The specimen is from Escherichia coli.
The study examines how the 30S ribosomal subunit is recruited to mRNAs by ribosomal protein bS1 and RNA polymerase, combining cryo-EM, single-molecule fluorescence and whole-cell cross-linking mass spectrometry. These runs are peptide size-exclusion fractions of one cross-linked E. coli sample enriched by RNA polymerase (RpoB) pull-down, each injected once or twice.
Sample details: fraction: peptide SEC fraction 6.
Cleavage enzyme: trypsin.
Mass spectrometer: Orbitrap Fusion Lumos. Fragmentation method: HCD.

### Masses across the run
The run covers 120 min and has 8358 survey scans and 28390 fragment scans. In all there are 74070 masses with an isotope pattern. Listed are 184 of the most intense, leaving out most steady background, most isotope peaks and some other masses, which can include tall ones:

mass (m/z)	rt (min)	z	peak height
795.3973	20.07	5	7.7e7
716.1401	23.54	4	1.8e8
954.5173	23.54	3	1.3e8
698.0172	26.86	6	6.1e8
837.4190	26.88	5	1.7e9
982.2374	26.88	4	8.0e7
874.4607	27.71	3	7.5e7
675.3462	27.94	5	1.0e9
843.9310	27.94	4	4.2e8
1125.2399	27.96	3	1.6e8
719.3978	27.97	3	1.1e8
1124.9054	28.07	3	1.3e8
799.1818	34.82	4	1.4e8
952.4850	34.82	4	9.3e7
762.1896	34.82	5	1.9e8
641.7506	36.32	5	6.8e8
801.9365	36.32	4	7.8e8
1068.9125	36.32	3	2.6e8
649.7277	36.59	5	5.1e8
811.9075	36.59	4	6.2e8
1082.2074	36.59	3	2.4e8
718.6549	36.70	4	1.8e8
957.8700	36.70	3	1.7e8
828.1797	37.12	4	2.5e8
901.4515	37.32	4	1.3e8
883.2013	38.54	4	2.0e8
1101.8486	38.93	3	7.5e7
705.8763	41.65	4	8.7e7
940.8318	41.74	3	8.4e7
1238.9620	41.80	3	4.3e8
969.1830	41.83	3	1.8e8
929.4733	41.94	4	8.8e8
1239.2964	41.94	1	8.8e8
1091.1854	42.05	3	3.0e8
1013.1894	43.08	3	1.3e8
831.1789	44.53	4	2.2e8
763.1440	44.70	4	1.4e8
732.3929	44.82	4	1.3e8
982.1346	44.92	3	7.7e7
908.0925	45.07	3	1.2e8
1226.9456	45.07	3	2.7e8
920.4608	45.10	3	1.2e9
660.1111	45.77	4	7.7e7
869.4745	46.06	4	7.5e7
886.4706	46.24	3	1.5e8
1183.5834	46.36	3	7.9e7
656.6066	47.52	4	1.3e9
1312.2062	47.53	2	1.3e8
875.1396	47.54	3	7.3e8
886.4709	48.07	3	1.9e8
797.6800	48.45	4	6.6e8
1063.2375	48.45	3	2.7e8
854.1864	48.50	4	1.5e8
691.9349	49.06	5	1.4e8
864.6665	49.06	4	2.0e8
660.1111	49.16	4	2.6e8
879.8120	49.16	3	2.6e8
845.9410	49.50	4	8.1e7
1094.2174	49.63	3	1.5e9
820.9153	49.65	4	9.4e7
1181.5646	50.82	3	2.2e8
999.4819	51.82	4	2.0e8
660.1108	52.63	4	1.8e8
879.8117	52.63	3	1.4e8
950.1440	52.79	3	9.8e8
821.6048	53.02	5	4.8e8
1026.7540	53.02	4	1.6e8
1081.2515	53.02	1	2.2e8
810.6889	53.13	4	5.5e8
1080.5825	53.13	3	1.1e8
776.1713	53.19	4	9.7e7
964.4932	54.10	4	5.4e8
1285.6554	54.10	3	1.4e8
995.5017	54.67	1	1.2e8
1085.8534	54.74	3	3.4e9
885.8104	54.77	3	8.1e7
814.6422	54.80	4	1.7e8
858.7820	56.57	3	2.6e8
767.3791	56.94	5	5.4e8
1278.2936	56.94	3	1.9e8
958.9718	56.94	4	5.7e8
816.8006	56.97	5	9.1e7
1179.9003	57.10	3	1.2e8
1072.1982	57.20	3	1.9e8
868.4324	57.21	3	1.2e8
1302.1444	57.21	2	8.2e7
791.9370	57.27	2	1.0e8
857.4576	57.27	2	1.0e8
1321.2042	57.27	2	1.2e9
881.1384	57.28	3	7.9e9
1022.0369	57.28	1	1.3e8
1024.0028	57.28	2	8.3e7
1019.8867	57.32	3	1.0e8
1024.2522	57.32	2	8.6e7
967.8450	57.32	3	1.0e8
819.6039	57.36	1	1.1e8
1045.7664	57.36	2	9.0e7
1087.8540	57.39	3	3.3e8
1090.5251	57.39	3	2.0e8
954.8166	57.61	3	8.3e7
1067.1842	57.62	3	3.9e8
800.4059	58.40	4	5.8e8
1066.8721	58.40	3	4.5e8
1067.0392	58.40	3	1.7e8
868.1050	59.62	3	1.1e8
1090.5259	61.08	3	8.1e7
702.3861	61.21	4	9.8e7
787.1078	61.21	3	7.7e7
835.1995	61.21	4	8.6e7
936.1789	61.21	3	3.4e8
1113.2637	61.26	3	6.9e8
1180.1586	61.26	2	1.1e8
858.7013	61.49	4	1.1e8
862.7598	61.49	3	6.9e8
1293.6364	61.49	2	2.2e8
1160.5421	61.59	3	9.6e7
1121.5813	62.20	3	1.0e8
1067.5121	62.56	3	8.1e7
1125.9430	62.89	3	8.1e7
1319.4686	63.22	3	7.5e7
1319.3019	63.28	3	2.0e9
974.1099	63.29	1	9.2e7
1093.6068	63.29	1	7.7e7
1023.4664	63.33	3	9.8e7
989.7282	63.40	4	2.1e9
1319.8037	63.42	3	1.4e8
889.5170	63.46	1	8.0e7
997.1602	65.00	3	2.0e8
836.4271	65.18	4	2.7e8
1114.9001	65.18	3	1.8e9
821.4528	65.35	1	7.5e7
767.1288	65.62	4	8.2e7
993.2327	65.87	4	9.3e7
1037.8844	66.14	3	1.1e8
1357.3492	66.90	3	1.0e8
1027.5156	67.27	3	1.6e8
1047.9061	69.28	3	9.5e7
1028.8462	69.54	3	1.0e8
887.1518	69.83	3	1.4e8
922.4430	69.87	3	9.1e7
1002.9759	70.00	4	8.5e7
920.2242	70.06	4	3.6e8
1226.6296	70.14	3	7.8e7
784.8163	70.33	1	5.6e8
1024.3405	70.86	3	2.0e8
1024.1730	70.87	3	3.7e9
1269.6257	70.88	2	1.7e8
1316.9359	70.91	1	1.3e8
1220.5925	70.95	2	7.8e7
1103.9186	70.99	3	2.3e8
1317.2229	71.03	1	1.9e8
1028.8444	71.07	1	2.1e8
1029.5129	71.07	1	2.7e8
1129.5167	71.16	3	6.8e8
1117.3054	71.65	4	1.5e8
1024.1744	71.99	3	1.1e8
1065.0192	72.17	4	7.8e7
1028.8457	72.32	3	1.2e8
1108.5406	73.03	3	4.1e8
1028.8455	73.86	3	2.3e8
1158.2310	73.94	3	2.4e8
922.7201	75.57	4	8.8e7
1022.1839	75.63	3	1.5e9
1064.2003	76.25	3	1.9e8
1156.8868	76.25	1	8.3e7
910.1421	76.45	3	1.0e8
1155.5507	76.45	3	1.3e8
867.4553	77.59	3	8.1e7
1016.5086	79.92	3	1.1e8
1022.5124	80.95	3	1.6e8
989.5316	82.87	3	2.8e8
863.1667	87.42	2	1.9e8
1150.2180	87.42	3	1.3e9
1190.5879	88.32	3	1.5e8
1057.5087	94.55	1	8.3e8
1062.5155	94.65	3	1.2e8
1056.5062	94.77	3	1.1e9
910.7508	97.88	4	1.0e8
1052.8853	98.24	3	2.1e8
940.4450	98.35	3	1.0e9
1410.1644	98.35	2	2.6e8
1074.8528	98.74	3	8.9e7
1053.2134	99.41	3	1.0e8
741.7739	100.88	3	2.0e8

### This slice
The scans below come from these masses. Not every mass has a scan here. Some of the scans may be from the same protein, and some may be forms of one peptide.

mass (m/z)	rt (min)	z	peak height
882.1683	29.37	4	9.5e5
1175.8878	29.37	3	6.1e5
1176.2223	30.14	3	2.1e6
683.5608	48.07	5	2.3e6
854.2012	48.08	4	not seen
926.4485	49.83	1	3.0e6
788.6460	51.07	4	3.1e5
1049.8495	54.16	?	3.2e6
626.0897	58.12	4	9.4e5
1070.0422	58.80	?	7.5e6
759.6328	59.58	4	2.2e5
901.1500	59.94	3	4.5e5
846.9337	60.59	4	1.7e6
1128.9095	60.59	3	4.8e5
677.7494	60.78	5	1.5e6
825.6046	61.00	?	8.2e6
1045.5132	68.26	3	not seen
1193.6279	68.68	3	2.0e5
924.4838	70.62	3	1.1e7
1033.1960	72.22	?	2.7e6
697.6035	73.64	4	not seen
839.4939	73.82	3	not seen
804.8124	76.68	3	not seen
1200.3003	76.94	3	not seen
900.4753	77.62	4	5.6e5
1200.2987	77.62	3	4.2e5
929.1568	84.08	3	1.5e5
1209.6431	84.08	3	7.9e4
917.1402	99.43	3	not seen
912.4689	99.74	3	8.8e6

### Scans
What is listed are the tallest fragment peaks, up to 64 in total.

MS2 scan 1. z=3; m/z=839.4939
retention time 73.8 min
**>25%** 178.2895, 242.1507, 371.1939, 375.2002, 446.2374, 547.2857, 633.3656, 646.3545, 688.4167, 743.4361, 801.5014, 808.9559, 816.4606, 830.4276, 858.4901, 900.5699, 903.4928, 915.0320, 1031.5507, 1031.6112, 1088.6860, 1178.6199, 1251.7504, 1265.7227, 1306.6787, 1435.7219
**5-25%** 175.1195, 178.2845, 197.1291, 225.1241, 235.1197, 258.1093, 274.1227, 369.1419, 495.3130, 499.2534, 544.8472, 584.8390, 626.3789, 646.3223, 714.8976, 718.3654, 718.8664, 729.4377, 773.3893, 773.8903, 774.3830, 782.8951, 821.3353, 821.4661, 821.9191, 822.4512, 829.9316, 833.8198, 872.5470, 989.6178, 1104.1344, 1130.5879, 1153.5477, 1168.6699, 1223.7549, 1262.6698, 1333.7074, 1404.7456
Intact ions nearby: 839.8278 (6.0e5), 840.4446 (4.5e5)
Best hit: PVLPLRDVVVYPHMVIPLFVGR
Assignment confidence: near certain, 99%
Other candidates: none
Explained peaks: y1 = 175.1195, b2 = 197.1291, int PH = 235.1197, b9(2+) = 495.3130, b10(2+) = 544.8472, y10(2+) = 584.8390, b11(2+) = 626.3789, y11(2+) = 633.3656, y6 = 688.4167, y12(2+) = 714.8976, b13(2+) = 743.4361, y7 = 801.5014, b14(2+) = 808.9559, p-NH3(3+) = 833.8198, b15(2+) = 858.4901, b8-H2O = 872.5470, y8 = 900.5699, b16(2+) = 915.0320, b9 = 989.6178, y9 = 1031.6112, b10 = 1088.6860, y19(2+) = 1104.1344, y10 = 1168.6699, a11 = 1223.7549, b11 = 1251.7504, y11 = 1265.7227

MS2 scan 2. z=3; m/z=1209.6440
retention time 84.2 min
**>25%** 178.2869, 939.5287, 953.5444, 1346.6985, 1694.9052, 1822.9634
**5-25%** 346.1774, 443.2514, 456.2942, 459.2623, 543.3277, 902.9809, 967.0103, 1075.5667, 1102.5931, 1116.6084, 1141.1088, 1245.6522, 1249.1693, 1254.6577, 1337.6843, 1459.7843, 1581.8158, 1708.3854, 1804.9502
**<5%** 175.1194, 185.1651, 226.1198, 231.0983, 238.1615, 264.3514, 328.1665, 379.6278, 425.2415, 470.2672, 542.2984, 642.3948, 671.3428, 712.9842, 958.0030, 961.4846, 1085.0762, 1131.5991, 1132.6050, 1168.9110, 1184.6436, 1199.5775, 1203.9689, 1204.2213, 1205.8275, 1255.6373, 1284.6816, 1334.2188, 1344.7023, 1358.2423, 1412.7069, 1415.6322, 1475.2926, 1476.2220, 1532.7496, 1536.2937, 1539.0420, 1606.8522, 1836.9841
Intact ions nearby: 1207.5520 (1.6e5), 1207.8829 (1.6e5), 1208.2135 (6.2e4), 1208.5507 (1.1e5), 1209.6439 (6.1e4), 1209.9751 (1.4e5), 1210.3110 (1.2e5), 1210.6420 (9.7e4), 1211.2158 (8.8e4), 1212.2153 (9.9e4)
Best hit: not identified

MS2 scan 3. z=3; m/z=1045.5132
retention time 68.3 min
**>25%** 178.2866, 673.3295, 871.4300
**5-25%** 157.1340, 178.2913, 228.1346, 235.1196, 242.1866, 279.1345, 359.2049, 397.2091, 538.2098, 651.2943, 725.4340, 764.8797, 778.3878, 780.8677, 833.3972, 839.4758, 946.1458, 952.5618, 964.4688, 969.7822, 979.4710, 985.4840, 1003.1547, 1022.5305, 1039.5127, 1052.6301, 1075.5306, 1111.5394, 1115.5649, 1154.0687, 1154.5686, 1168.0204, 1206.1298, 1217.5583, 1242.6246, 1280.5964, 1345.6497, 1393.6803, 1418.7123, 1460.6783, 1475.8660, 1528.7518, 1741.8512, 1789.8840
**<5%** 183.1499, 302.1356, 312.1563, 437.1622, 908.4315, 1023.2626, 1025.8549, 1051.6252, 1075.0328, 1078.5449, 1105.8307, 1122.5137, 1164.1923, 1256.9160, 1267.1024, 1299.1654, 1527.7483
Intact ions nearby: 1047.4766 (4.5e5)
Best hit: [Gln->pyro-Glu]-QMGHTLSLQSVDIPLADPHFWTMQGSVR
Assignment confidence: very likely, 90%
Other candidates: none
Explained peaks: int PH = 235.1196, int SVD = 302.1356, int PLAD = 397.2091, b4 = 437.1622, b5 = 538.2098, b6 = 651.2943, y11(2+) = 673.3295, y7 = 778.3878, b8-H2O = 833.3972, y15(2+) = 871.4300, y8 = 964.4688, b9 = 979.4710, y17(2+) = 985.4840, p-H2O(3+) = 1039.5127, y19(2+) = 1078.5449, y9 = 1111.5394, y22(2+) = 1242.6246, b12 = 1280.5964, y23(2+) = 1299.1654, y11 = 1345.6497, b13 = 1393.6803, y12 = 1460.6783, y15 = 1741.8512, b17 = 1789.8840

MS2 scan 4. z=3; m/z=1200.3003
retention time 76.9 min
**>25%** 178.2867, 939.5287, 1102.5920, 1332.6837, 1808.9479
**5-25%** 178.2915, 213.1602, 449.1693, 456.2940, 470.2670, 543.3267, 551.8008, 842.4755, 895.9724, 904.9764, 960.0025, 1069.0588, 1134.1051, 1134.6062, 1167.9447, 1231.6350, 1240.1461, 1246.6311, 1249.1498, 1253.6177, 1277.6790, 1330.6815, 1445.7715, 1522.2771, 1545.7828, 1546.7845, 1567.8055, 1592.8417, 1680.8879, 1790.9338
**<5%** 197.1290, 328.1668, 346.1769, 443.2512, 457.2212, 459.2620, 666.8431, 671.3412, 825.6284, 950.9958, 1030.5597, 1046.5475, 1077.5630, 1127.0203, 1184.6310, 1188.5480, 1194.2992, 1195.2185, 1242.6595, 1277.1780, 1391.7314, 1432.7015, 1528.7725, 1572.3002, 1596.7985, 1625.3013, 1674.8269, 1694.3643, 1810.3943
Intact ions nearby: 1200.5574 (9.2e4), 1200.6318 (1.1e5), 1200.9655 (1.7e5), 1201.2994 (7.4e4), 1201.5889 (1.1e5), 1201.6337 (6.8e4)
Best hit: IVTEIFDEVAEAHLIQPTFITEYPAEVSPLAR
Assignment confidence: near certain, 99%
Other candidates: none
Explained peaks: b2 = 213.1602, int PTF-H2O = 328.1668, int PTF = 346.1769, b4 = 443.2512, y4 = 456.2940, int PTFI = 459.2620, y9(2+) = 470.2670, y5 = 543.3267, y10(2+) = 551.8008, y12(2+) = 666.8431, y8 = 842.4755, y16(2+) = 895.9724, b16(2+) = 904.9764, y9 = 939.5287, y17-H2O(2+) = 950.9958, y17(2+) = 960.0025, b9 = 1046.5475, b19-NH3(2+) = 1069.0588, b19(2+) = 1077.5630, y10 = 1102.5920, b20(2+) = 1134.1051, b20(2+) iso1 = 1134.6062, b21(2+) = 1184.6310, p-H2O(3+) = 1194.2992, y11 = 1231.6350, b22-H2O(2+) = 1240.1461, b11 = 1246.6311, b22(2+) = 1249.1498, y23(2+) = 1277.1780, y23(2+) iso1 = 1277.6790, b23(2+) = 1330.6815, y12 = 1332.6837, y13 = 1445.7715, y27(2+) = 1522.2771, b27(2+) = 1528.7725, b14 = 1567.8055, b28(2+) = 1572.3002, y14 = 1592.8417, b15 = 1680.8879, y16 = 1790.9338, b16 = 1808.9479

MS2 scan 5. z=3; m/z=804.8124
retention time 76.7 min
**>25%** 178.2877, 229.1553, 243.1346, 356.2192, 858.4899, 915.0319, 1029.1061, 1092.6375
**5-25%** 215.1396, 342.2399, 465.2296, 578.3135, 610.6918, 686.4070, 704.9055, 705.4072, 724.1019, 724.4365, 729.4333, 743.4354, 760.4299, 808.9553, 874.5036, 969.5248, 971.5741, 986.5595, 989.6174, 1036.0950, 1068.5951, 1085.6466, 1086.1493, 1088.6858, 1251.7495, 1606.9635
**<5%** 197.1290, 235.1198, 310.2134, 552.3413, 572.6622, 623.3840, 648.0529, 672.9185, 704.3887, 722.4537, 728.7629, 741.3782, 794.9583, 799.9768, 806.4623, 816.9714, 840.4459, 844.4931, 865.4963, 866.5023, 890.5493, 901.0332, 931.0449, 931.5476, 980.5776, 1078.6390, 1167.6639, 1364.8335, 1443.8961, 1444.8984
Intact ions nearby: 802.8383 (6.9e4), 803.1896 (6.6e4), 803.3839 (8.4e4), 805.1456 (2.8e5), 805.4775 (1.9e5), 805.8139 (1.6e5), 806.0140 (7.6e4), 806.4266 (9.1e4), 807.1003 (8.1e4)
Best hit: IEIPVLPLRDVVVYPHMVIPL
Assignment confidence: near certain, 99%
Other candidates: none
Explained peaks: int PV = 197.1290, a2 = 215.1396, y2 = 229.1553, int PH = 235.1198, b2 = 243.1346, int IPV = 310.2134, y3 = 342.2399, b3 = 356.2192, int PHMV = 465.2296, b5 = 552.3413, int PHMVI = 578.3135, b11(2+) = 623.3840, b12(2+) = 672.9185, y18(3+) = 686.4070, b13(2+) = 722.4537, y19(3+) = 724.1019, y19(3+) iso1 = 724.4365, y13-H2O(2+) = 760.4299, y7 = 806.4623, y14-H2O(2+) = 816.9714, y15-H2O(2+) = 865.4963, y15(2+) = 874.5036, y16(2+) = 931.0449, y16(2+) iso1 = 931.5476, y8 = 969.5248, y17-H2O(2+) = 971.5741, y17(2+) = 980.5776, b17(2+) = 986.5595, y18(2+) = 1029.1061, b18(2+) = 1036.0950, y9 = 1068.5951, y19(2+) = 1085.6466, y19(2+) iso1 = 1086.1493, b19(2+) = 1092.6375, y10 = 1167.6639, b13 = 1443.8961, b13 iso1 = 1444.8984, b14 = 1606.9635

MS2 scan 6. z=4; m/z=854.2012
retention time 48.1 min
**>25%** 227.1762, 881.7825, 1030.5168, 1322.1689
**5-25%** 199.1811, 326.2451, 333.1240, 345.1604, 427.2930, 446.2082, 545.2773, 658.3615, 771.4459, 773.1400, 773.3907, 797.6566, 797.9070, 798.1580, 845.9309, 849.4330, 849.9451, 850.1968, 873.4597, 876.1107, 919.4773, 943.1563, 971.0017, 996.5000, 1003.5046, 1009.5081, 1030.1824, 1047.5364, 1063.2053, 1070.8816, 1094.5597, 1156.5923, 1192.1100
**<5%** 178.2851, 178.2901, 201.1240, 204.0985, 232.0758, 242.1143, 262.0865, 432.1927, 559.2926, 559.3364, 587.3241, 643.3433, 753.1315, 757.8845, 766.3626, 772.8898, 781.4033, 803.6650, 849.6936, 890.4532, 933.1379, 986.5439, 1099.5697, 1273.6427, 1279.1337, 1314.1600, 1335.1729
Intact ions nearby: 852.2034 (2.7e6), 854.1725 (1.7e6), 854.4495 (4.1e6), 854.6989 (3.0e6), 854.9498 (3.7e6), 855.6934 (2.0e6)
Best hit: ILVTC[Carbamidomethyl]ALPYANGSIHLGHMLEHIQADVWVR
Assignment confidence: near certain, 99%
Other candidates: none
Explained peaks: a2 = 199.1811, int VT = 201.1240, b2 = 227.1762, int C[Carbamidomethyl]A = 232.0758, int TC[Carbamidomethyl] = 262.0865, b3 = 326.2451, int TC[Carbamidomethyl]A = 333.1240, int C[Carbamidomethyl]AL = 345.1604, b4 = 427.2930, int VTC[Carbamidomethyl]A = 432.1927, int TC[Carbamidomethyl]AL = 446.2082, y13(3+) = 545.2773, y4 = 559.3364, b5 = 587.3241, b6 = 658.3615, b7 = 771.4459, y27(4+) = 772.8898, y27(4+) iso1 = 773.1400, y27(4+) iso2 = 773.3907, y28(4+) = 797.6566, y28(4+) iso1 = 797.9070, y28(4+) iso2 = 798.1580, y14(2+) = 845.9309, y22(3+) = 849.4330, p-H2O(4+) = 849.6936, p-NH3(4+) = 849.9451, p-NH3(4+) iso1 = 850.1968, y7 = 873.4597, y23(3+) = 881.7825, y24(3+) = 919.4773, y25(3+) = 943.1563, y16(2+) = 971.0017, y8 = 986.5439, y26(3+) = 996.5000, y27(3+) = 1030.1824, y27(3+) iso1 = 1030.5168, b28(3+) = 1047.5364, y28(3+) = 1063.2053, y19(2+) = 1099.5697, y20(2+) = 1156.5923, y21(2+) = 1192.1100, y23(2+) = 1322.1689

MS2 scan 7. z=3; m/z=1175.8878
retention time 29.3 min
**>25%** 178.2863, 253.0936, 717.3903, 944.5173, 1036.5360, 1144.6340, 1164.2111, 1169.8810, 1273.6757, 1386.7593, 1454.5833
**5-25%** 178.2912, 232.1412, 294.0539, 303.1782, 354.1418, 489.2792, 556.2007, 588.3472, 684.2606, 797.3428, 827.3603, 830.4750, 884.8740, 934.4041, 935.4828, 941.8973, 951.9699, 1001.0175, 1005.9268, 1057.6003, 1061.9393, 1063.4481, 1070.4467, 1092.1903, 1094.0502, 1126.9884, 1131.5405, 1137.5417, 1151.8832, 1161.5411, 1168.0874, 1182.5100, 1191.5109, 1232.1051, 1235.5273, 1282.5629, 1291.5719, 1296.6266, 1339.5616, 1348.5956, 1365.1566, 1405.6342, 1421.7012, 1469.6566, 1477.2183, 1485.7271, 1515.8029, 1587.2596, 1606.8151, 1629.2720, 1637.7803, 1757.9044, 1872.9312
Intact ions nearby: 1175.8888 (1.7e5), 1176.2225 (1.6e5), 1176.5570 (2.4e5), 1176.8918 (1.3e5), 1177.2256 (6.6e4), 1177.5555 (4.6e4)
Best hit: DHTSDQLHEEFDAKDNQELESLNIEVSVAGR
Assignment confidence: near certain, 99%
Other candidates: none
Explained peaks: y2 = 232.1412, b2 = 253.0936, y3 = 303.1782, b3 = 354.1418, y5 = 489.2792, b5 = 556.2007, y6 = 588.3472, b6 = 684.2606, y7 = 717.3903, b7 = 797.3428, b14(2+) = 827.3603, y8 = 830.4750, b15(2+) = 884.8740, b8 = 934.4041, b16(2+) = 941.8973, y9 = 944.5173, y18(2+) = 1001.0175, b17(2+) = 1005.9268, y19(2+) = 1036.5360, y10 = 1057.6003, b18-NH3(2+) = 1061.9393, b9 = 1063.4481, b18(2+) = 1070.4467, y20(2+) = 1094.0502, b19(2+) = 1126.9884, y30(3+) = 1137.5417, y11 = 1144.6340, p-H2O(3+) = 1169.8810, b20-H2O(2+) = 1182.5100, b20(2+) = 1191.5109, y22(2+) = 1232.1051, y12 = 1273.6757, b22-H2O(2+) = 1282.5629, b22(2+) = 1291.5719, y23(2+) = 1296.6266, b11 = 1339.5616, b23(2+) = 1348.5956, y24(2+) = 1365.1566, y13 = 1386.7593, y25(2+) = 1421.7012, b12 = 1454.5833, b25(2+) = 1469.6566, y26-NH3(2+) = 1477.2183, y26(2+) = 1485.7271, y14 = 1515.8029, y16 = 1757.9044, y17 = 1872.9312

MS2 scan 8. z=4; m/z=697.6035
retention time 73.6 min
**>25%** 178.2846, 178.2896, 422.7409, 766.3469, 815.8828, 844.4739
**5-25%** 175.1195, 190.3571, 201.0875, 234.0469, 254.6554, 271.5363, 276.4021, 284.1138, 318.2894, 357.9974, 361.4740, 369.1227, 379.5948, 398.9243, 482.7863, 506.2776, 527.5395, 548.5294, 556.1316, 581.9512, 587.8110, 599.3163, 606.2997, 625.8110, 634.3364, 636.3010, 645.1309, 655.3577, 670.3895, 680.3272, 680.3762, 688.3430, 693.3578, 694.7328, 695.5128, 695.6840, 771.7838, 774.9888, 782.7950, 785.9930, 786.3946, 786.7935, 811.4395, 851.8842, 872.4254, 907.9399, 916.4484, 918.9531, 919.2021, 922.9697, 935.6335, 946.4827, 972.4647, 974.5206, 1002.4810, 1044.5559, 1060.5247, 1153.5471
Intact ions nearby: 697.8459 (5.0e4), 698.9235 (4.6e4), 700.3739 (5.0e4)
Best hit: unassigned

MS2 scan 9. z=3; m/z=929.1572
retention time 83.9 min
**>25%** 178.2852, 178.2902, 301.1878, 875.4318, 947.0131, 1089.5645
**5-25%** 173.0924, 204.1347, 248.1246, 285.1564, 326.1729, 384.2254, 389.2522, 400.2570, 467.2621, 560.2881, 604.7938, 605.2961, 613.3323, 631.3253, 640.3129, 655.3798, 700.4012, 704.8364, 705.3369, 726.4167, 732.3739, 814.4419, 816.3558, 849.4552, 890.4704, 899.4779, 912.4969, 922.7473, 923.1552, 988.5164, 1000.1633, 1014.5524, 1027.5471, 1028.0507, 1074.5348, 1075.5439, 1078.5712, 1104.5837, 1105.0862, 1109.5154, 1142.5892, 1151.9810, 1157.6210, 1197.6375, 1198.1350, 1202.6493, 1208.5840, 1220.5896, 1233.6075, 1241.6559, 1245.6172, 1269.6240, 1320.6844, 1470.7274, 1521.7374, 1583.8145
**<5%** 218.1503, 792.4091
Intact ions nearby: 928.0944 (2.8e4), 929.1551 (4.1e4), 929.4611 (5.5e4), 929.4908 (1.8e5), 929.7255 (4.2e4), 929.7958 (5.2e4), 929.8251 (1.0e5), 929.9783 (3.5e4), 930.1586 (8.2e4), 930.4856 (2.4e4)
Best hit: VGQVTGLAWTEVGGDLLTIE[Methyl]TAC[Carbamidomethyl]VPGK
Assignment confidence: very likely, 90%
Other candidates: none
Explained peaks: int TA = 173.0924, y2 = 204.1347, b3 = 285.1564, y3 = 301.1878, b4 = 384.2254, y4 = 400.2570, b5-H2O = 467.2621, y5 = 560.2881, y6 = 631.3253, b7 = 655.3798, b8 = 726.4167, y7 = 732.3739, y8 = 875.4318, b9 = 912.4969, p-H2O(3+) = 923.1552, y9 = 988.5164, y10 = 1089.5645, b11 = 1142.5892, y11 = 1202.6493, b12 = 1241.6559, b15 = 1470.7274, b16 = 1583.8145

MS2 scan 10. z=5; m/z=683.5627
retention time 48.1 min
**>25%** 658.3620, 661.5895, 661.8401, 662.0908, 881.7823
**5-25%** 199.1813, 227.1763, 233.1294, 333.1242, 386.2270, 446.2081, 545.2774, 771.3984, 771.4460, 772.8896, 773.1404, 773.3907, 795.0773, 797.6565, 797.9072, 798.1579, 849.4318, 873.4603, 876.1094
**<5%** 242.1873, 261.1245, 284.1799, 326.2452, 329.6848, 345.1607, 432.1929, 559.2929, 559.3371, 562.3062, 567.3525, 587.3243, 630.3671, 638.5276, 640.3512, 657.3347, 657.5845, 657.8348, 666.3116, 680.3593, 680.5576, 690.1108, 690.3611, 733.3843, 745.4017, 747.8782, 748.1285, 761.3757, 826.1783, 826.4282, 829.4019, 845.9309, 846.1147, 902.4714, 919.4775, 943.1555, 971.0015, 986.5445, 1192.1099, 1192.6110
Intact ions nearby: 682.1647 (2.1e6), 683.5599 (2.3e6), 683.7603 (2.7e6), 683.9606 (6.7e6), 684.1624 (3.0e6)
The same neutral mass as scan 6, at another charge and at about the same time. Shared peaks include that scan's y13(3+), y14(2+), y16(2+), y21(2+), y22(3+), y23(3+), y24(3+) and y25(3+).
Best hit: ILVTC[Carbamidomethyl]ALPYANGSIHLGHMLEHIQADVWVR
Assignment confidence: near certain, 99%
Other candidates: none
Explained peaks: a2 = 199.1813, b2 = 227.1763, int PY-CO = 233.1294, int PY = 261.1245, b3 = 326.2452, int TC[Carbamidomethyl]A = 333.1242, int C[Carbamidomethyl]AL = 345.1607, int VTC[Carbamidomethyl]A = 432.1929, int TC[Carbamidomethyl]AL = 446.2081, y13(3+) = 545.2774, y4 = 559.3371, y9(2+) = 562.3062, b5 = 587.3243, a6 = 630.3671, b6-H2O = 640.3512, y5-NH3 = 657.3347, b6 = 658.3620, y19(3+) = 733.3843, y6 = 745.4017, y20(3+) = 771.3984, b7 = 771.4460, y21(3+) = 795.0773, y14(2+) = 845.9309, y22(3+) = 849.4318, y7 = 873.4603, y23(3+) = 881.7823, y15(2+) = 902.4714, y24(3+) = 919.4775, y25(3+) = 943.1555, y16(2+) = 971.0015, y8 = 986.5445, y21(2+) = 1192.1099, y21(2+) iso1 = 1192.6110

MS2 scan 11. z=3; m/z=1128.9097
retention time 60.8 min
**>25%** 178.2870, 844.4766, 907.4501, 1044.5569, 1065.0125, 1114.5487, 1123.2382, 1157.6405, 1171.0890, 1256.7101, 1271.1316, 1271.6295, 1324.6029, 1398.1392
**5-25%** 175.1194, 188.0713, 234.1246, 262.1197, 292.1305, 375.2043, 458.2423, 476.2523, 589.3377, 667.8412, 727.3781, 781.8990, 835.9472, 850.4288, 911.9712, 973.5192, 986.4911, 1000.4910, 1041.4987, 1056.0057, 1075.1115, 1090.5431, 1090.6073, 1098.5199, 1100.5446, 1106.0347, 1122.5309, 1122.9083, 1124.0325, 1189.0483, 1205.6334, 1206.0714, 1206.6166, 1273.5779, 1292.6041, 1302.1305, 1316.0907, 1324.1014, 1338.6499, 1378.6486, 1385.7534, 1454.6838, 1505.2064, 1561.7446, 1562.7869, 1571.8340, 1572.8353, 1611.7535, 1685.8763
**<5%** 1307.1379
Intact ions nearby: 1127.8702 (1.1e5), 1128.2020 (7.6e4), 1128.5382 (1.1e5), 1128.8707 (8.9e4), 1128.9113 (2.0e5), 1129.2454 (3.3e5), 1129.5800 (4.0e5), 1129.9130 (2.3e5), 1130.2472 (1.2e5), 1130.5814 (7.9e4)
Best hit: LEVNRDHLLDELDHNWEVLAEPIQTVMR
Assignment confidence: near certain, 99%
Other candidates: none
Explained peaks: y1 = 175.1194, b11(2+) = 667.8412, b6 = 727.3781, b13(2+) = 781.8990, y7 = 844.4766, b14(2+) = 850.4288, b15(2+) = 907.4501, y15(2+) = 911.9712, y8 = 973.5192, b16(2+) = 1000.4910, y9 = 1044.5569, b17-H2O(2+) = 1056.0057, b17(2+) = 1065.0125, y18(2+) = 1090.5431, b9 = 1090.6073, b18-NH3(2+) = 1106.0347, b18(2+) = 1114.5487, p-H2O(3+) = 1122.9083, p-NH3(3+) = 1123.2382, y10 = 1157.6405, b19(2+) = 1171.0890, b10 = 1205.6334, b20(2+) = 1206.6166, y11 = 1256.7101, b21(2+) = 1271.1316, b21(2+) iso1 = 1271.6295, y12 = 1385.7534, b13 = 1562.7869, y13 = 1571.8340, y13 iso1 = 1572.8353, y14 = 1685.8763

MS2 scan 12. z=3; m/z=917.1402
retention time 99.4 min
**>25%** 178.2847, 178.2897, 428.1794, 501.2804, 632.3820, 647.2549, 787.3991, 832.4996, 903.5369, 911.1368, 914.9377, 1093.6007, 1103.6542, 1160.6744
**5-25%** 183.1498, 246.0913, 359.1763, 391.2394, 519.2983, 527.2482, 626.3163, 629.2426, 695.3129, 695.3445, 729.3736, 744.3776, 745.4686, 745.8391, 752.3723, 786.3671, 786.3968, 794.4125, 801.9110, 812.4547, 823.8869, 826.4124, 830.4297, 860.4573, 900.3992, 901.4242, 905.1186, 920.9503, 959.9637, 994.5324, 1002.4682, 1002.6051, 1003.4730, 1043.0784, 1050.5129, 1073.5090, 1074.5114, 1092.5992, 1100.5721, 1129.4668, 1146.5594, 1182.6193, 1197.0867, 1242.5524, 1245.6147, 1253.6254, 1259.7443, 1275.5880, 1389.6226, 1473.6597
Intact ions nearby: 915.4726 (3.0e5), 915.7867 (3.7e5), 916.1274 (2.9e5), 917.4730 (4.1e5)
Best hit: E[Methyl]ASTDEPGVNDLFTVGTVASILQMLK
Assignment confidence: toss-up, 40%
Other candidates: EASTDE[Methyl]PGVNDLFTVGTVASILQMLK (long shot, 35%); EASTD[Methyl]EPGVNDLFTVGTVASILQMLK (long shot, 15%)
Explained peaks, assuming the first: y3 = 391.2394, y4 = 519.2983, b6-H2O = 629.2426, y5 = 632.3820, b6 = 647.2549, y6 = 745.4686, y7 = 832.4996, b9 = 900.3992, y8 = 903.5369, p-H2O(3+) = 911.1368, y9 = 1002.6051, y20-H2O(2+) = 1043.0784, y10 = 1103.6542, b11 = 1129.4668, y11 = 1160.6744, b12 = 1242.5524, y12 = 1259.7443, b13 = 1389.6226

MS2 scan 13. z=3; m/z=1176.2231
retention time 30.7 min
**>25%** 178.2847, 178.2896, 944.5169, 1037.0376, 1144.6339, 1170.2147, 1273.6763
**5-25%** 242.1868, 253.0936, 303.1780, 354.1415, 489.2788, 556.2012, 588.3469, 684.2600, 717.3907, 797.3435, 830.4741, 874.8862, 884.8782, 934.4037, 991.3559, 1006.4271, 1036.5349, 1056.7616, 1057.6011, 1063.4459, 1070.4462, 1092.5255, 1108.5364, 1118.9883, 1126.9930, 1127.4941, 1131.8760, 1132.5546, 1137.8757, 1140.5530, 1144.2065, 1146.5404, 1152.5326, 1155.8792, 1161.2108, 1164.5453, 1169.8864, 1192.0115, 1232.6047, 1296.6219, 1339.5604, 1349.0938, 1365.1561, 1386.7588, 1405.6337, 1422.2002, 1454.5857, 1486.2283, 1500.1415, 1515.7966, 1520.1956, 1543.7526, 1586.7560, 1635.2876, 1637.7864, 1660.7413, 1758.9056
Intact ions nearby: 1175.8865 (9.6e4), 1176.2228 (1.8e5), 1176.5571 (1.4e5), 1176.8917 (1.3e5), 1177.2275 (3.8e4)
Best hit: DHTSDQLHEEFDAKDNQELESLNIEVSVAGR via the M+1 peak
Assignment confidence: very likely, 85%
Other candidates: none
Explained peaks: b2 = 253.0936, y3 = 303.1780, b3 = 354.1415, y5 = 489.2788, b5 = 556.2012, y6 = 588.3469, b6 = 684.2600, y7 = 717.3907, b7 = 797.3435, y8 = 830.4741, b15(2+) = 884.8782, b8 = 934.4037, y9 = 944.5169, y19(2+) = 1036.5349, y19(2+) iso1 = 1037.0376, y10 = 1057.6011, b9 = 1063.4459, b18(2+) = 1070.4462, b19(2+) = 1126.9930, b19(2+) iso1 = 1127.4941, y11 = 1144.6339, p-H2O(3+) = 1169.8864, p-NH3(3+) = 1170.2147, y12 = 1273.6763, y23(2+) = 1296.6219, b11 = 1339.5604, y24(2+) = 1365.1561, y13 = 1386.7588, b12 = 1454.5857, y14 = 1515.7966, y28(2+) = 1586.7560

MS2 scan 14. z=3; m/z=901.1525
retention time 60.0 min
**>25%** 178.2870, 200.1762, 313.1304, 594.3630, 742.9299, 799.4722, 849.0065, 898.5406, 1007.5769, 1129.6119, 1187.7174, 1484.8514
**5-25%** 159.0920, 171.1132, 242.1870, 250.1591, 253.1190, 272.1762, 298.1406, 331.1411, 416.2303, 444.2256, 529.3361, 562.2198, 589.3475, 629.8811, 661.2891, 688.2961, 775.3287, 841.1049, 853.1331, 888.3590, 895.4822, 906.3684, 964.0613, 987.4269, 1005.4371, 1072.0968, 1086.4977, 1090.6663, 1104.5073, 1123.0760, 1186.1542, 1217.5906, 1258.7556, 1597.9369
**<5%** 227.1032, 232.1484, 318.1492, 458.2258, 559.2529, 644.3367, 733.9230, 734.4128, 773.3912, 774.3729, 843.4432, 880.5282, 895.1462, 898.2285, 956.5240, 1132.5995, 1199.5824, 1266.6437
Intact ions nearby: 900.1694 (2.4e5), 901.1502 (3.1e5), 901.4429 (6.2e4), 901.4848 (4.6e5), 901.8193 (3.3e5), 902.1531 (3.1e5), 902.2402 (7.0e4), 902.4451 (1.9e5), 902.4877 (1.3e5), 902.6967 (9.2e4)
Best hit: GSWIDESMVVLPEAPPLHTLPLATK
Assignment confidence: near certain, 99%
Other candidates: none
Explained peaks: imm. W = 159.0920, int PE = 227.1032, int PEA = 298.1406, b3-H2O = 313.1304, int SMV = 318.1492, b3 = 331.1411, a4 = 416.2303, b4 = 444.2256, y5 = 529.3361, b5 = 559.2529, y11(2+) = 594.3630, y12(2+) = 629.8811, b6 = 688.2961, y14-H2O(2+) = 733.9230, y14-NH3(2+) = 734.4128, y14(2+) = 742.9299, b7 = 775.3287, y15(2+) = 799.4722, y16(2+) = 849.0065, y23(3+) = 853.1331, y8 = 880.5282, b8-H2O = 888.3590, p-H2O(3+) = 895.1462, p-NH3(3+) = 895.4822, y17(2+) = 898.5406, b8 = 906.3684, y18(2+) = 964.0613, b9-H2O = 987.4269, b9 = 1005.4371, y19(2+) = 1007.5769, y20(2+) = 1072.0968, b10-H2O = 1086.4977, y10 = 1090.6663, b10 = 1104.5073, y21(2+) = 1129.6119, y22(2+) = 1186.1542, y11 = 1187.7174, b11-H2O = 1199.5824, b11 = 1217.5906, y12 = 1258.7556, y14 = 1484.8514, y15 = 1597.9369

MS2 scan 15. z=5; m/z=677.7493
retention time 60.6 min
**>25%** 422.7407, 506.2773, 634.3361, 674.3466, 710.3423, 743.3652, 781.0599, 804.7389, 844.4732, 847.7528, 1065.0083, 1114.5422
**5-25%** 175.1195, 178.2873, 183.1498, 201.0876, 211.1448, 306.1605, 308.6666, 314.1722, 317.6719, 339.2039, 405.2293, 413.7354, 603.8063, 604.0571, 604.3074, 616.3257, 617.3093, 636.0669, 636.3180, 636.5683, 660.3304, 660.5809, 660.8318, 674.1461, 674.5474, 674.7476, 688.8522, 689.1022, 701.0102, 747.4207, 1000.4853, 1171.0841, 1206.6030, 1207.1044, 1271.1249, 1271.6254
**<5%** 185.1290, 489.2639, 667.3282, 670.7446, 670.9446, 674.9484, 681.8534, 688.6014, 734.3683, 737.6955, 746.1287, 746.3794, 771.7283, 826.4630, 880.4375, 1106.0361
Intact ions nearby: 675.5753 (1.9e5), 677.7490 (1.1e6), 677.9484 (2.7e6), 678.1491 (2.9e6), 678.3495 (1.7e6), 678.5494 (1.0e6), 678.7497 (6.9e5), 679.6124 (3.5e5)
The same neutral mass as scan 11, in a different charge state and at about the same time. The peaks in common include scan 11's b16(2+), b17(2+), b18(2+), b19(2+), b20(2+), b21(2+), y1 and y7.
Best hit: LEVNRDHLLDELDHNWEVLAEPIQTVMR
Assignment confidence: very likely, 90%
Other candidates: none
Explained peaks: y1 = 175.1195, int PI-CO = 183.1498, int LA = 185.1290, int AE = 201.0876, int PI = 211.1448, y2 = 306.1605, y5-H2O(2+) = 308.6666, int LAE = 314.1722, y5(2+) = 317.6719, int PIQ = 339.2039, y3 = 405.2293, y7-H2O(2+) = 413.7354, y7(2+) = 422.7407, b8(2+) = 489.2639, y4 = 506.2773, y5-H2O = 616.3257, y5-NH3 = 617.3093, y5 = 634.3361, b16(3+) = 667.3282, p-H2O(5+) = 674.1461, p-NH3(5+) = 674.3466, p-NH3(5+) iso1 = 674.5474, p-NH3(5+) iso2 = 674.7476, p-NH3(5+) iso3 = 674.9484, b17(3+) = 710.3423, b18(3+) = 743.3652, y6 = 747.4207, b19(3+) = 781.0599, b20(3+) = 804.7389, y7-H2O = 826.4630, y7 = 844.4732, b21(3+) = 847.7528, b16(2+) = 1000.4853, b17(2+) = 1065.0083, b18-NH3(2+) = 1106.0361, b18(2+) = 1114.5422, b19(2+) = 1171.0841, b20(2+) = 1206.6030, b20(2+) iso1 = 1207.1044, b21(2+) = 1271.1249, b21(2+) iso1 = 1271.6254

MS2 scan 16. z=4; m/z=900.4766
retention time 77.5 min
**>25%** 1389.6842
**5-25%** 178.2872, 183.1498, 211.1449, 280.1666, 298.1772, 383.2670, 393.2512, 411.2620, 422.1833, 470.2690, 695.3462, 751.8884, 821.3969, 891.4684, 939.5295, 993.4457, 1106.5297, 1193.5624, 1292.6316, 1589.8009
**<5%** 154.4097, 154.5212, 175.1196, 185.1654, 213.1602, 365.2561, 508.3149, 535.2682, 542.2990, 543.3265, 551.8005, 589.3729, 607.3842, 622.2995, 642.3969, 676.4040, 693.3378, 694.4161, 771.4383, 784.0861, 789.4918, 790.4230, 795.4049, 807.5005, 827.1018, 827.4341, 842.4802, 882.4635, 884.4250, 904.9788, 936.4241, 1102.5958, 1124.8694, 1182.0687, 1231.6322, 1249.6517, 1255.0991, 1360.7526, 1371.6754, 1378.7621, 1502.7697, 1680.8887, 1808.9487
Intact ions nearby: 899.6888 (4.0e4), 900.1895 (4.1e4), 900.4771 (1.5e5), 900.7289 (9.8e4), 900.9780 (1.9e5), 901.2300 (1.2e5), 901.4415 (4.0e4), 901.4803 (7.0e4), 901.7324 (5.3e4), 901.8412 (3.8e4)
Same neutral mass as scan 4, at another charge. Shared peaks include scan 4's b16(2+), y5, y8, y9, y9(2+), y10, y10(2+) and y11.
Best hit: IVTEIFDEVAEAHLIQPTFITEYPAEVSPLAR
Assignment confidence: very likely, 90%
Other candidates: none
Explained peaks: y1 = 175.1196, a2 = 185.1654, b2 = 213.1602, y9(2+) = 470.2690, y5 = 543.3265, y10(2+) = 551.8005, y6 = 642.3969, y7 = 771.4383, y8 = 842.4802, b16(2+) = 904.9788, y9 = 939.5295, y10 = 1102.5958, y11 = 1231.6322, b15 = 1680.8887, b16 = 1808.9487

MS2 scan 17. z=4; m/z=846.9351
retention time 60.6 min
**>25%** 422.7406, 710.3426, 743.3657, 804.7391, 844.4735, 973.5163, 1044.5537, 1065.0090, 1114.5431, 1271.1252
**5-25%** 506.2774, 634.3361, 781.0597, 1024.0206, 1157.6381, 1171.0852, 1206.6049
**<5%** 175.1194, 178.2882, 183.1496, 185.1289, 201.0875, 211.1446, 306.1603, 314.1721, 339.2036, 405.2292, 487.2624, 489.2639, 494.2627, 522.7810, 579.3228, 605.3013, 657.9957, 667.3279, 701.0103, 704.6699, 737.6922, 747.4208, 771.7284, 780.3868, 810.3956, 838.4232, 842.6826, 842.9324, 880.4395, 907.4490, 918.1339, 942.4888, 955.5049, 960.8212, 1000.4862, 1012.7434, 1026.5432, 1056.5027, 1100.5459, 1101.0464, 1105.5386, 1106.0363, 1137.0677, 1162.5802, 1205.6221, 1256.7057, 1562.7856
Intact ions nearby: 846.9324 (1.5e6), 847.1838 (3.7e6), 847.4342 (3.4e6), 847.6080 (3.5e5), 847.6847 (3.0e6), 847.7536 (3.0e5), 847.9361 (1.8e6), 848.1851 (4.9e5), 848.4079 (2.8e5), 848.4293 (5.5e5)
The same neutral mass as scan 15, in a different charge state and at about the same time. Recurring here: that scan's y1, y2, y3, y4, y5, y6, y7 and y7(2+).
Best hit: LEVNRDHLLDELDHNWEVLAEPIQTVMR
Assignment confidence: near certain, 99%
Other candidates: none
Explained peaks: y1 = 175.1194, int PI-CO = 183.1496, int LA = 185.1289, int AE = 201.0875, int PI = 211.1446, y2 = 306.1603, int LAE = 314.1721, int PIQ = 339.2036, y3 = 405.2292, y7(2+) = 422.7406, y8(2+) = 487.2624, b8(2+) = 489.2639, y4 = 506.2774, y9(2+) = 522.7810, y10(2+) = 579.3228, b15(3+) = 605.3013, y5 = 634.3361, b16(3+) = 667.3279, b17(3+) = 710.3426, b18(3+) = 743.3657, y6 = 747.4208, b19(3+) = 781.0597, b20(3+) = 804.7391, p-NH3(4+) = 842.6826, p-NH3(4+) iso1 = 842.9324, y7 = 844.4735, b15(2+) = 907.4490, y8-H2O = 955.5049, y8 = 973.5163, b16(2+) = 1000.4862, y9-H2O = 1026.5432, y9 = 1044.5537, b17-NH3(2+) = 1056.5027, b17(2+) = 1065.0090, b18-H2O(2+) = 1105.5386, b18-NH3(2+) = 1106.0363, b18(2+) = 1114.5431, y10 = 1157.6381, b19-NH3(2+) = 1162.5802, b19(2+) = 1171.0852, b10 = 1205.6221, b20(2+) = 1206.6049, y11 = 1256.7057, b21(2+) = 1271.1252, b13 = 1562.7856

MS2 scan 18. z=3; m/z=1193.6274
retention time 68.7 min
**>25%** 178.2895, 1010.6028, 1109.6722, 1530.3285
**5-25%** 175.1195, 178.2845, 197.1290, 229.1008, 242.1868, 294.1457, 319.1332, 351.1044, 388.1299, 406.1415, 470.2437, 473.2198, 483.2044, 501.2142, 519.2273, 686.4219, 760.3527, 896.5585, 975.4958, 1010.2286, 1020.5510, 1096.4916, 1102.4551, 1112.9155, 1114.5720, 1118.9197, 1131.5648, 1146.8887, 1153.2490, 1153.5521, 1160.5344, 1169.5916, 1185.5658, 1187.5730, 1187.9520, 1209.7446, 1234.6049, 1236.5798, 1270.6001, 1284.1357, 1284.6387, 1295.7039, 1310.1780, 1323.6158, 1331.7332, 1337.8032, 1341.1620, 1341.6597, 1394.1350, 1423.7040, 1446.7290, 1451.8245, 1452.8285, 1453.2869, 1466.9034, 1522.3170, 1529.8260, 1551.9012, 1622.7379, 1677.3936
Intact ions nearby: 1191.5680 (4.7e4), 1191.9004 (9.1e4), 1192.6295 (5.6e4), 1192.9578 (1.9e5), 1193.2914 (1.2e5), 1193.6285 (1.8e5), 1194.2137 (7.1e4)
Best hit: no reliable match

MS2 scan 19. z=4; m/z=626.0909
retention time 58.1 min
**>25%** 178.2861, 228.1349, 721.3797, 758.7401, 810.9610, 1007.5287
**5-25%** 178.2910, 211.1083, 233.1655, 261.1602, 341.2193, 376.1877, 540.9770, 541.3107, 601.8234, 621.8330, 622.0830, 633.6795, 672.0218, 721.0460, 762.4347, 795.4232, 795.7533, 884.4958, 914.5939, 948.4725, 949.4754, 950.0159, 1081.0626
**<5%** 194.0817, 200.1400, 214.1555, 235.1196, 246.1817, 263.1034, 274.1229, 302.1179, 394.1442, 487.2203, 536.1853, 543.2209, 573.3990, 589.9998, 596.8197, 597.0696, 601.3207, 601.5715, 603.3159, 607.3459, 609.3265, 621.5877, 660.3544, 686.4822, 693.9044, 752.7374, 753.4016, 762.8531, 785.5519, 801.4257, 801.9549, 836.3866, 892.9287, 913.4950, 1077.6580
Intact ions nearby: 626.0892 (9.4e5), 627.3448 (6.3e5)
Best hit: VQLFDMFPHTAHYEVLTLLVK
Assignment confidence: near certain, 99%
Other candidates: none
Explained peaks: a2 = 200.1400, b2-NH3 = 211.1083, b2 = 228.1349, int LF-CO = 233.1655, int PH = 235.1196, y2 = 246.1817, int LF = 261.1602, int FD = 263.1034, b3 = 341.2193, int LFD = 376.1877, int FDM = 394.1442, y14(3+) = 540.9770, y14(3+) iso1 = 541.3107, y5 = 573.3990, y15(3+) = 589.9998, y20(4+) = 601.3207, y20(4+) iso1 = 601.5715, y20(4+) iso2 = 601.8234, b5 = 603.3159, p-H2O(4+) = 621.5877, p-NH3(4+) = 621.8330, p-NH3(4+) iso1 = 622.0830, y16(3+) = 633.6795, y17(3+) = 672.0218, y6 = 686.4822, y12(2+) = 693.9044, y18(3+) = 721.0460, y18(3+) iso1 = 721.3797, y19(3+) = 758.7401, y13(2+) = 762.4347, y7 = 785.5519, y20(3+) = 801.4257, y14-H2O(2+) = 801.9549, y14(2+) = 810.9610, y15(2+) = 884.4958, y8 = 914.5939, y16(2+) = 950.0159, y17(2+) = 1007.5287, y9 = 1077.6580, y18(2+) = 1081.0626

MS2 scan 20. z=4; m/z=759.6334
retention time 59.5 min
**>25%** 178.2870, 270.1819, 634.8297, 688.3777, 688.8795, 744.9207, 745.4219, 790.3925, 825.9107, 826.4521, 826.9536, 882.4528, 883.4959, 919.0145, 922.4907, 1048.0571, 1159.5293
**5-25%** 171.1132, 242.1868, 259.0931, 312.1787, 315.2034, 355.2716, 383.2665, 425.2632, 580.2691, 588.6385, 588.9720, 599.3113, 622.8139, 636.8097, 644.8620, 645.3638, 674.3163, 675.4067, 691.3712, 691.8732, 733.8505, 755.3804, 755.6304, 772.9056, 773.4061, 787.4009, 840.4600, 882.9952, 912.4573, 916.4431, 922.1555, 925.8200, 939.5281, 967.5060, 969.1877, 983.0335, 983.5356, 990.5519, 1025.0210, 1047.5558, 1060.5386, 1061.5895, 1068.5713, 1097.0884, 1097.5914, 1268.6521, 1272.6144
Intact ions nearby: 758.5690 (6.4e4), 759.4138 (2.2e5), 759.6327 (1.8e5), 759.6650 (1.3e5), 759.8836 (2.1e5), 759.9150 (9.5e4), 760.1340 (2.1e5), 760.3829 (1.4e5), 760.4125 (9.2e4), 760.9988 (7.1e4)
Best hit: DGKPFELEADGLLAIC[Carbamidomethyl]IQHEMDHLVGK
Assignment confidence: very likely, 90%
Other candidates: none
Explained peaks: b11(2+) = 580.2691, y15(3+) = 588.6385, y15(3+) iso1 = 588.9720, b12(2+) = 636.8097, b6 = 674.3163, y12(2+) = 733.8505, p-NH3(4+) = 755.3804, p-NH3(4+) iso1 = 755.6304, b7 = 787.4009, y13(2+) = 790.3925, y14(2+) = 825.9107, y15(2+) = 882.4528, y24(3+) = 912.4573, b8 = 916.4431, y17(2+) = 967.5060, y18(2+) = 1025.0210, y19(2+) = 1060.5386, b11 = 1159.5293, b12 = 1272.6144
Apparently also in the isolation window: VAVIGGGNTAVEEALYLSNIASEVHLIHR [z=4] - b2 = 171.1132, b3 = 270.1819, y2 = 312.1787, b4 = 383.2665, y3 = 425.2632, y5 = 675.4067, b10 = 840.4600, b11 = 939.5281, y8 = 990.5519, y9 = 1061.5895, b12 = 1068.5713, b14 = 1268.6521

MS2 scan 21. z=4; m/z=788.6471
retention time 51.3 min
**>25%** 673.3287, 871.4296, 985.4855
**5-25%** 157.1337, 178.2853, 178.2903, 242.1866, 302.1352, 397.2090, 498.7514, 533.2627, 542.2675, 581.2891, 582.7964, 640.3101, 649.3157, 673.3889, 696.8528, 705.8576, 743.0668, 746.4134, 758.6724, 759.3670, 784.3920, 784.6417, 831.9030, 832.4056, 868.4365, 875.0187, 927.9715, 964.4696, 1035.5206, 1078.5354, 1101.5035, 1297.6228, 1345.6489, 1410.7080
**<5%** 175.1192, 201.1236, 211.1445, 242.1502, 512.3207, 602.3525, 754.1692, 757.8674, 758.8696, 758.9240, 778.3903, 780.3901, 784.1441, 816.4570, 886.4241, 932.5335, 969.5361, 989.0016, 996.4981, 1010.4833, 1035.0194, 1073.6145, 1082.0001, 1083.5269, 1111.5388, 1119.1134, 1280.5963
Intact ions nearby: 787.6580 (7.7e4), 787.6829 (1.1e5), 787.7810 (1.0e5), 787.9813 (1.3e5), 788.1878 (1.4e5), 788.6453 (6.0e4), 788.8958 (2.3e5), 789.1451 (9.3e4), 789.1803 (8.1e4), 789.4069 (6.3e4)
Relative to scan 3, the neutral mass is about 17.04 Da heavier. Recurring here: that scan's y7, y8, y9, y11, y11(2+), y15(2+), y17(2+) and y19(2+). Shifted by that mass: that scan's b9 to 996.4981, b12 to 1297.6228, b13 to 1410.7080.
Best hit: QMGHTLSLQSVDIPLADPHFWTMQGSVR
Assignment confidence: very likely, 90%
Other candidates: none
Explained peaks: y1 = 175.1192, int LS = 201.1236, int IP = 211.1445, int LQ = 242.1502, int SVD = 302.1352, int PLAD = 397.2090, b9(2+) = 498.7514, b10-H2O(2+) = 533.2627, b10(2+) = 542.2675, y15(3+) = 581.2891, b11-H2O(2+) = 582.7964, b12-H2O(2+) = 640.3101, b12(2+) = 649.3157, y11(2+) = 673.3287, b13-H2O(2+) = 696.8528, b13(2+) = 705.8576, y7 = 778.3903, p-H2O(4+) = 784.1441, p-NH3(4+) = 784.3920, p-NH3(4+) iso1 = 784.6417, b8 = 868.4365, y15(2+) = 871.4296, y16(2+) = 927.9715, y8 = 964.4696, y17(2+) = 985.4855, b9 = 996.4981, y18(2+) = 1035.0194, y18(2+) iso1 = 1035.5206, y19(2+) = 1078.5354, b10 = 1083.5269, y9 = 1111.5388, b12-NH3 = 1280.5963, b12 = 1297.6228, y11 = 1345.6489, b13 = 1410.7080

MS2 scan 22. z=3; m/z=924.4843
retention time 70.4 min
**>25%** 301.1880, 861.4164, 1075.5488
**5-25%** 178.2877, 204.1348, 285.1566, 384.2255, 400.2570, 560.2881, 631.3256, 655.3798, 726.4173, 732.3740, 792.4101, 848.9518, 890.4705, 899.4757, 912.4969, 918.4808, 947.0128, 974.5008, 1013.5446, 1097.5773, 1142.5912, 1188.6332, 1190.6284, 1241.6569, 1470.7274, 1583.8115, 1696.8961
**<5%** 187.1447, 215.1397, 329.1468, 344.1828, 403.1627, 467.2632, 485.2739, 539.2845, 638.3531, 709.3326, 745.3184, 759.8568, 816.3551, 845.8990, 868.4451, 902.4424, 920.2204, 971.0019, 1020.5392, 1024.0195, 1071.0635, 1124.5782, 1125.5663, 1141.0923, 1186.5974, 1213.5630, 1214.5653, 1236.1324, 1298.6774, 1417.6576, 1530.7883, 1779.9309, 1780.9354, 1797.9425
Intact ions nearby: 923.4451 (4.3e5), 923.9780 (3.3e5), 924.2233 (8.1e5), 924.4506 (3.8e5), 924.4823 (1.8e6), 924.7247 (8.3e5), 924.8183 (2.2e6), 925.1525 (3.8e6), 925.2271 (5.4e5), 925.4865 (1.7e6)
Against scan 9, the neutral mass is about 14.02 Da lighter. Shared peaks include scan 9's b15, b16, y2, y3, y4, y5, y6 and y7. Shifted by that mass: that scan's y8 to 861.4164, y9 to 974.5008, y10 to 1075.5488, y11 to 1188.6332.
Best hit: VGQVTGLAWTEVGGDLLTIETAC[Carbamidomethyl]VPGK
Assignment confidence: near certain, 99%
Other candidates: none
Explained peaks: int LT-CO = 187.1447, y2 = 204.1348, int LT = 215.1397, b3 = 285.1566, y3 = 301.1880, int VGGD = 329.1468, int TIE = 344.1828, b4 = 384.2255, y4 = 400.2570, b5-H2O = 467.2632, b5 = 485.2739, y5 = 560.2881, y6 = 631.3256, b7-NH3 = 638.3531, b7 = 655.3798, b8 = 726.4173, y7 = 732.3740, y8 = 861.4164, b9 = 912.4969, p-H2O(3+) = 918.4808, y9 = 974.5008, b10 = 1013.5446, y10 = 1075.5488, b11-H2O = 1124.5782, b11-NH3 = 1125.5663, b11 = 1142.5912, y11 = 1188.6332, b12 = 1241.6569, b13 = 1298.6774, b15 = 1470.7274, y15 = 1530.7883, b16 = 1583.8115, b17 = 1696.8961, b18-H2O = 1779.9309, b18-H2O iso1 = 1780.9354, b18 = 1797.9425

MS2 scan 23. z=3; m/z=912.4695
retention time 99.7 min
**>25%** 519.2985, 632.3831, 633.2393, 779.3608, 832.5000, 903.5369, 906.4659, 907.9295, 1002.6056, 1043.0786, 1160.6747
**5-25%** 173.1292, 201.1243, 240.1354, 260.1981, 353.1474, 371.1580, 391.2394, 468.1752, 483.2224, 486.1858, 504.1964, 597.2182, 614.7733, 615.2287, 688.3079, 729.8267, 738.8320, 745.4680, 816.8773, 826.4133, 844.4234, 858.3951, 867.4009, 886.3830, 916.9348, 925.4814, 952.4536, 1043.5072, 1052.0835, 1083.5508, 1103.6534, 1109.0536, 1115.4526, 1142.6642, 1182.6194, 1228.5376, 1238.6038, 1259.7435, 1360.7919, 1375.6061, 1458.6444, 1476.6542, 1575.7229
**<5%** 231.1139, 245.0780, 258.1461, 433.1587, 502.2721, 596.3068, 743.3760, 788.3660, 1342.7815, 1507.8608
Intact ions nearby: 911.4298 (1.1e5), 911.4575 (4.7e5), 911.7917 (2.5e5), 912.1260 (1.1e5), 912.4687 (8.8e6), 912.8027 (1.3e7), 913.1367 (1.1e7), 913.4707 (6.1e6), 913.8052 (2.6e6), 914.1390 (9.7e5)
Best hit: EASTDEPGVNDLFTVGTVASILQMLK
Assignment confidence: near certain, 98%
Other candidates: none
Explained peaks: int TV-CO = 173.1292, int TV = 201.1243, int TVG-H2O = 240.1354, int DE = 245.0780, int TVG = 258.1461, y2 = 260.1981, b4-H2O = 371.1580, y3 = 391.2394, int STDE = 433.1587, int PGVND = 483.2224, b5-H2O = 486.1858, y4-NH3 = 502.2721, b5 = 504.1964, y4 = 519.2985, int PGVNDL = 596.3068, b6-H2O = 615.2287, y5 = 632.3831, b6 = 633.2393, y6 = 745.4680, y7 = 832.5000, b9 = 886.3830, y8 = 903.5369, p-H2O(3+) = 906.4659, y9 = 1002.6056, y20-H2O(2+) = 1043.0786, y20(2+) = 1052.0835, y10 = 1103.6534, b11 = 1115.4526, y11-H2O = 1142.6642, y11 = 1160.6747, b12 = 1228.5376, y12 = 1259.7435, y13-H2O = 1342.7815, y13 = 1360.7919, b13 = 1375.6061, b14-H2O = 1458.6444, b14 = 1476.6542, y14 = 1507.8608, b15 = 1575.7229

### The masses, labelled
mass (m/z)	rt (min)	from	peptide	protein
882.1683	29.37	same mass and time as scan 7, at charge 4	DHTSDQLHEEFDAKDNQELESLNIEVSVAGR	lysU
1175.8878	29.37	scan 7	DHTSDQLHEEFDAKDNQELESLNIEVSVAGR	lysU
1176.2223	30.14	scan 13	DHTSDQLHEEFDAKDNQELESLNIEVSVAGR via the M+1 peak	lysU
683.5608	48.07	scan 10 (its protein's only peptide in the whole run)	ILVTC[Carbamidomethyl]ALPYANGSIHLGHMLEHIQADVWVR	metG (rests on one peptide)
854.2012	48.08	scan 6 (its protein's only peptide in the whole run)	ILVTC[Carbamidomethyl]ALPYANGSIHLGHMLEHIQADVWVR	metG (rests on one peptide)
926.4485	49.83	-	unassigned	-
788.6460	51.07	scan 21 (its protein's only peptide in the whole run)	QMGHTLSLQSVDIPLADPHFWTMQGSVR	gudD (rests on one peptide)
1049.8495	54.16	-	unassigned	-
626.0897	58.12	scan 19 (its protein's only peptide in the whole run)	VQLFDMFPHTAHYEVLTLLVK	rlmC (rests on one peptide)
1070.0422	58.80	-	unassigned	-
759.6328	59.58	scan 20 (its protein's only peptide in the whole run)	DGKPFELEADGLLAIC[Carbamidomethyl]IQHEMDHLVGK	def (rests on one peptide)
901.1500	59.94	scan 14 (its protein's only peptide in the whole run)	GSWIDESMVVLPEAPPLHTLPLATK	garD (rests on one peptide)
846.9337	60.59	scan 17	LEVNRDHLLDELDHNWEVLAEPIQTVMR	purB
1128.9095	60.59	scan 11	LEVNRDHLLDELDHNWEVLAEPIQTVMR	purB
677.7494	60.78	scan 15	LEVNRDHLLDELDHNWEVLAEPIQTVMR	purB
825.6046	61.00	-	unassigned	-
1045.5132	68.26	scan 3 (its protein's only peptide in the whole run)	[Gln->pyro-Glu]-QMGHTLSLQSVDIPLADPHFWTMQGSVR	gudD (rests on one peptide)
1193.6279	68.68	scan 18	unassigned	-
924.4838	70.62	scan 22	VGQVTGLAWTEVGGDLLTIETAC[Carbamidomethyl]VPGK	lon
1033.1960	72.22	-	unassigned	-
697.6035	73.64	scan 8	unassigned	-
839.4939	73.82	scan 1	PVLPLRDVVVYPHMVIPLFVGR	lon
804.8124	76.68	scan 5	IEIPVLPLRDVVVYPHMVIPL	lon
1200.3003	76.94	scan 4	IVTEIFDEVAEAHLIQPTFITEYPAEVSPLAR	lysU
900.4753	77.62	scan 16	IVTEIFDEVAEAHLIQPTFITEYPAEVSPLAR	lysU
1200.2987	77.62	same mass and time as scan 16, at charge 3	IVTEIFDEVAEAHLIQPTFITEYPAEVSPLAR	lysU
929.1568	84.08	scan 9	VGQVTGLAWTEVGGDLLTIE[Methyl]TAC[Carbamidomethyl]VPGK	lon
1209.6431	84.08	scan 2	unassigned	-
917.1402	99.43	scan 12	E[Methyl]ASTDEPGVNDLFTVGTVASILQMLK (site uncertain)	lon
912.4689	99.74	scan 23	EASTDEPGVNDLFTVGTVASILQMLK	lon

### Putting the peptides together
- Scans 1, 5, 9, 12, 22 and 23: 4 peptides of Lon protease (lon, P0A9M0). These scans cover residues 9-33, 57-82 and 595-621 of its 784 residues.
- Scans 4, 7, 13 and 16: 2 peptides of Lysine--tRNA ligase, heat inducible (lysU, P0A8N6). These scans cover residues 43-73 and 371-402 of its 505 residues.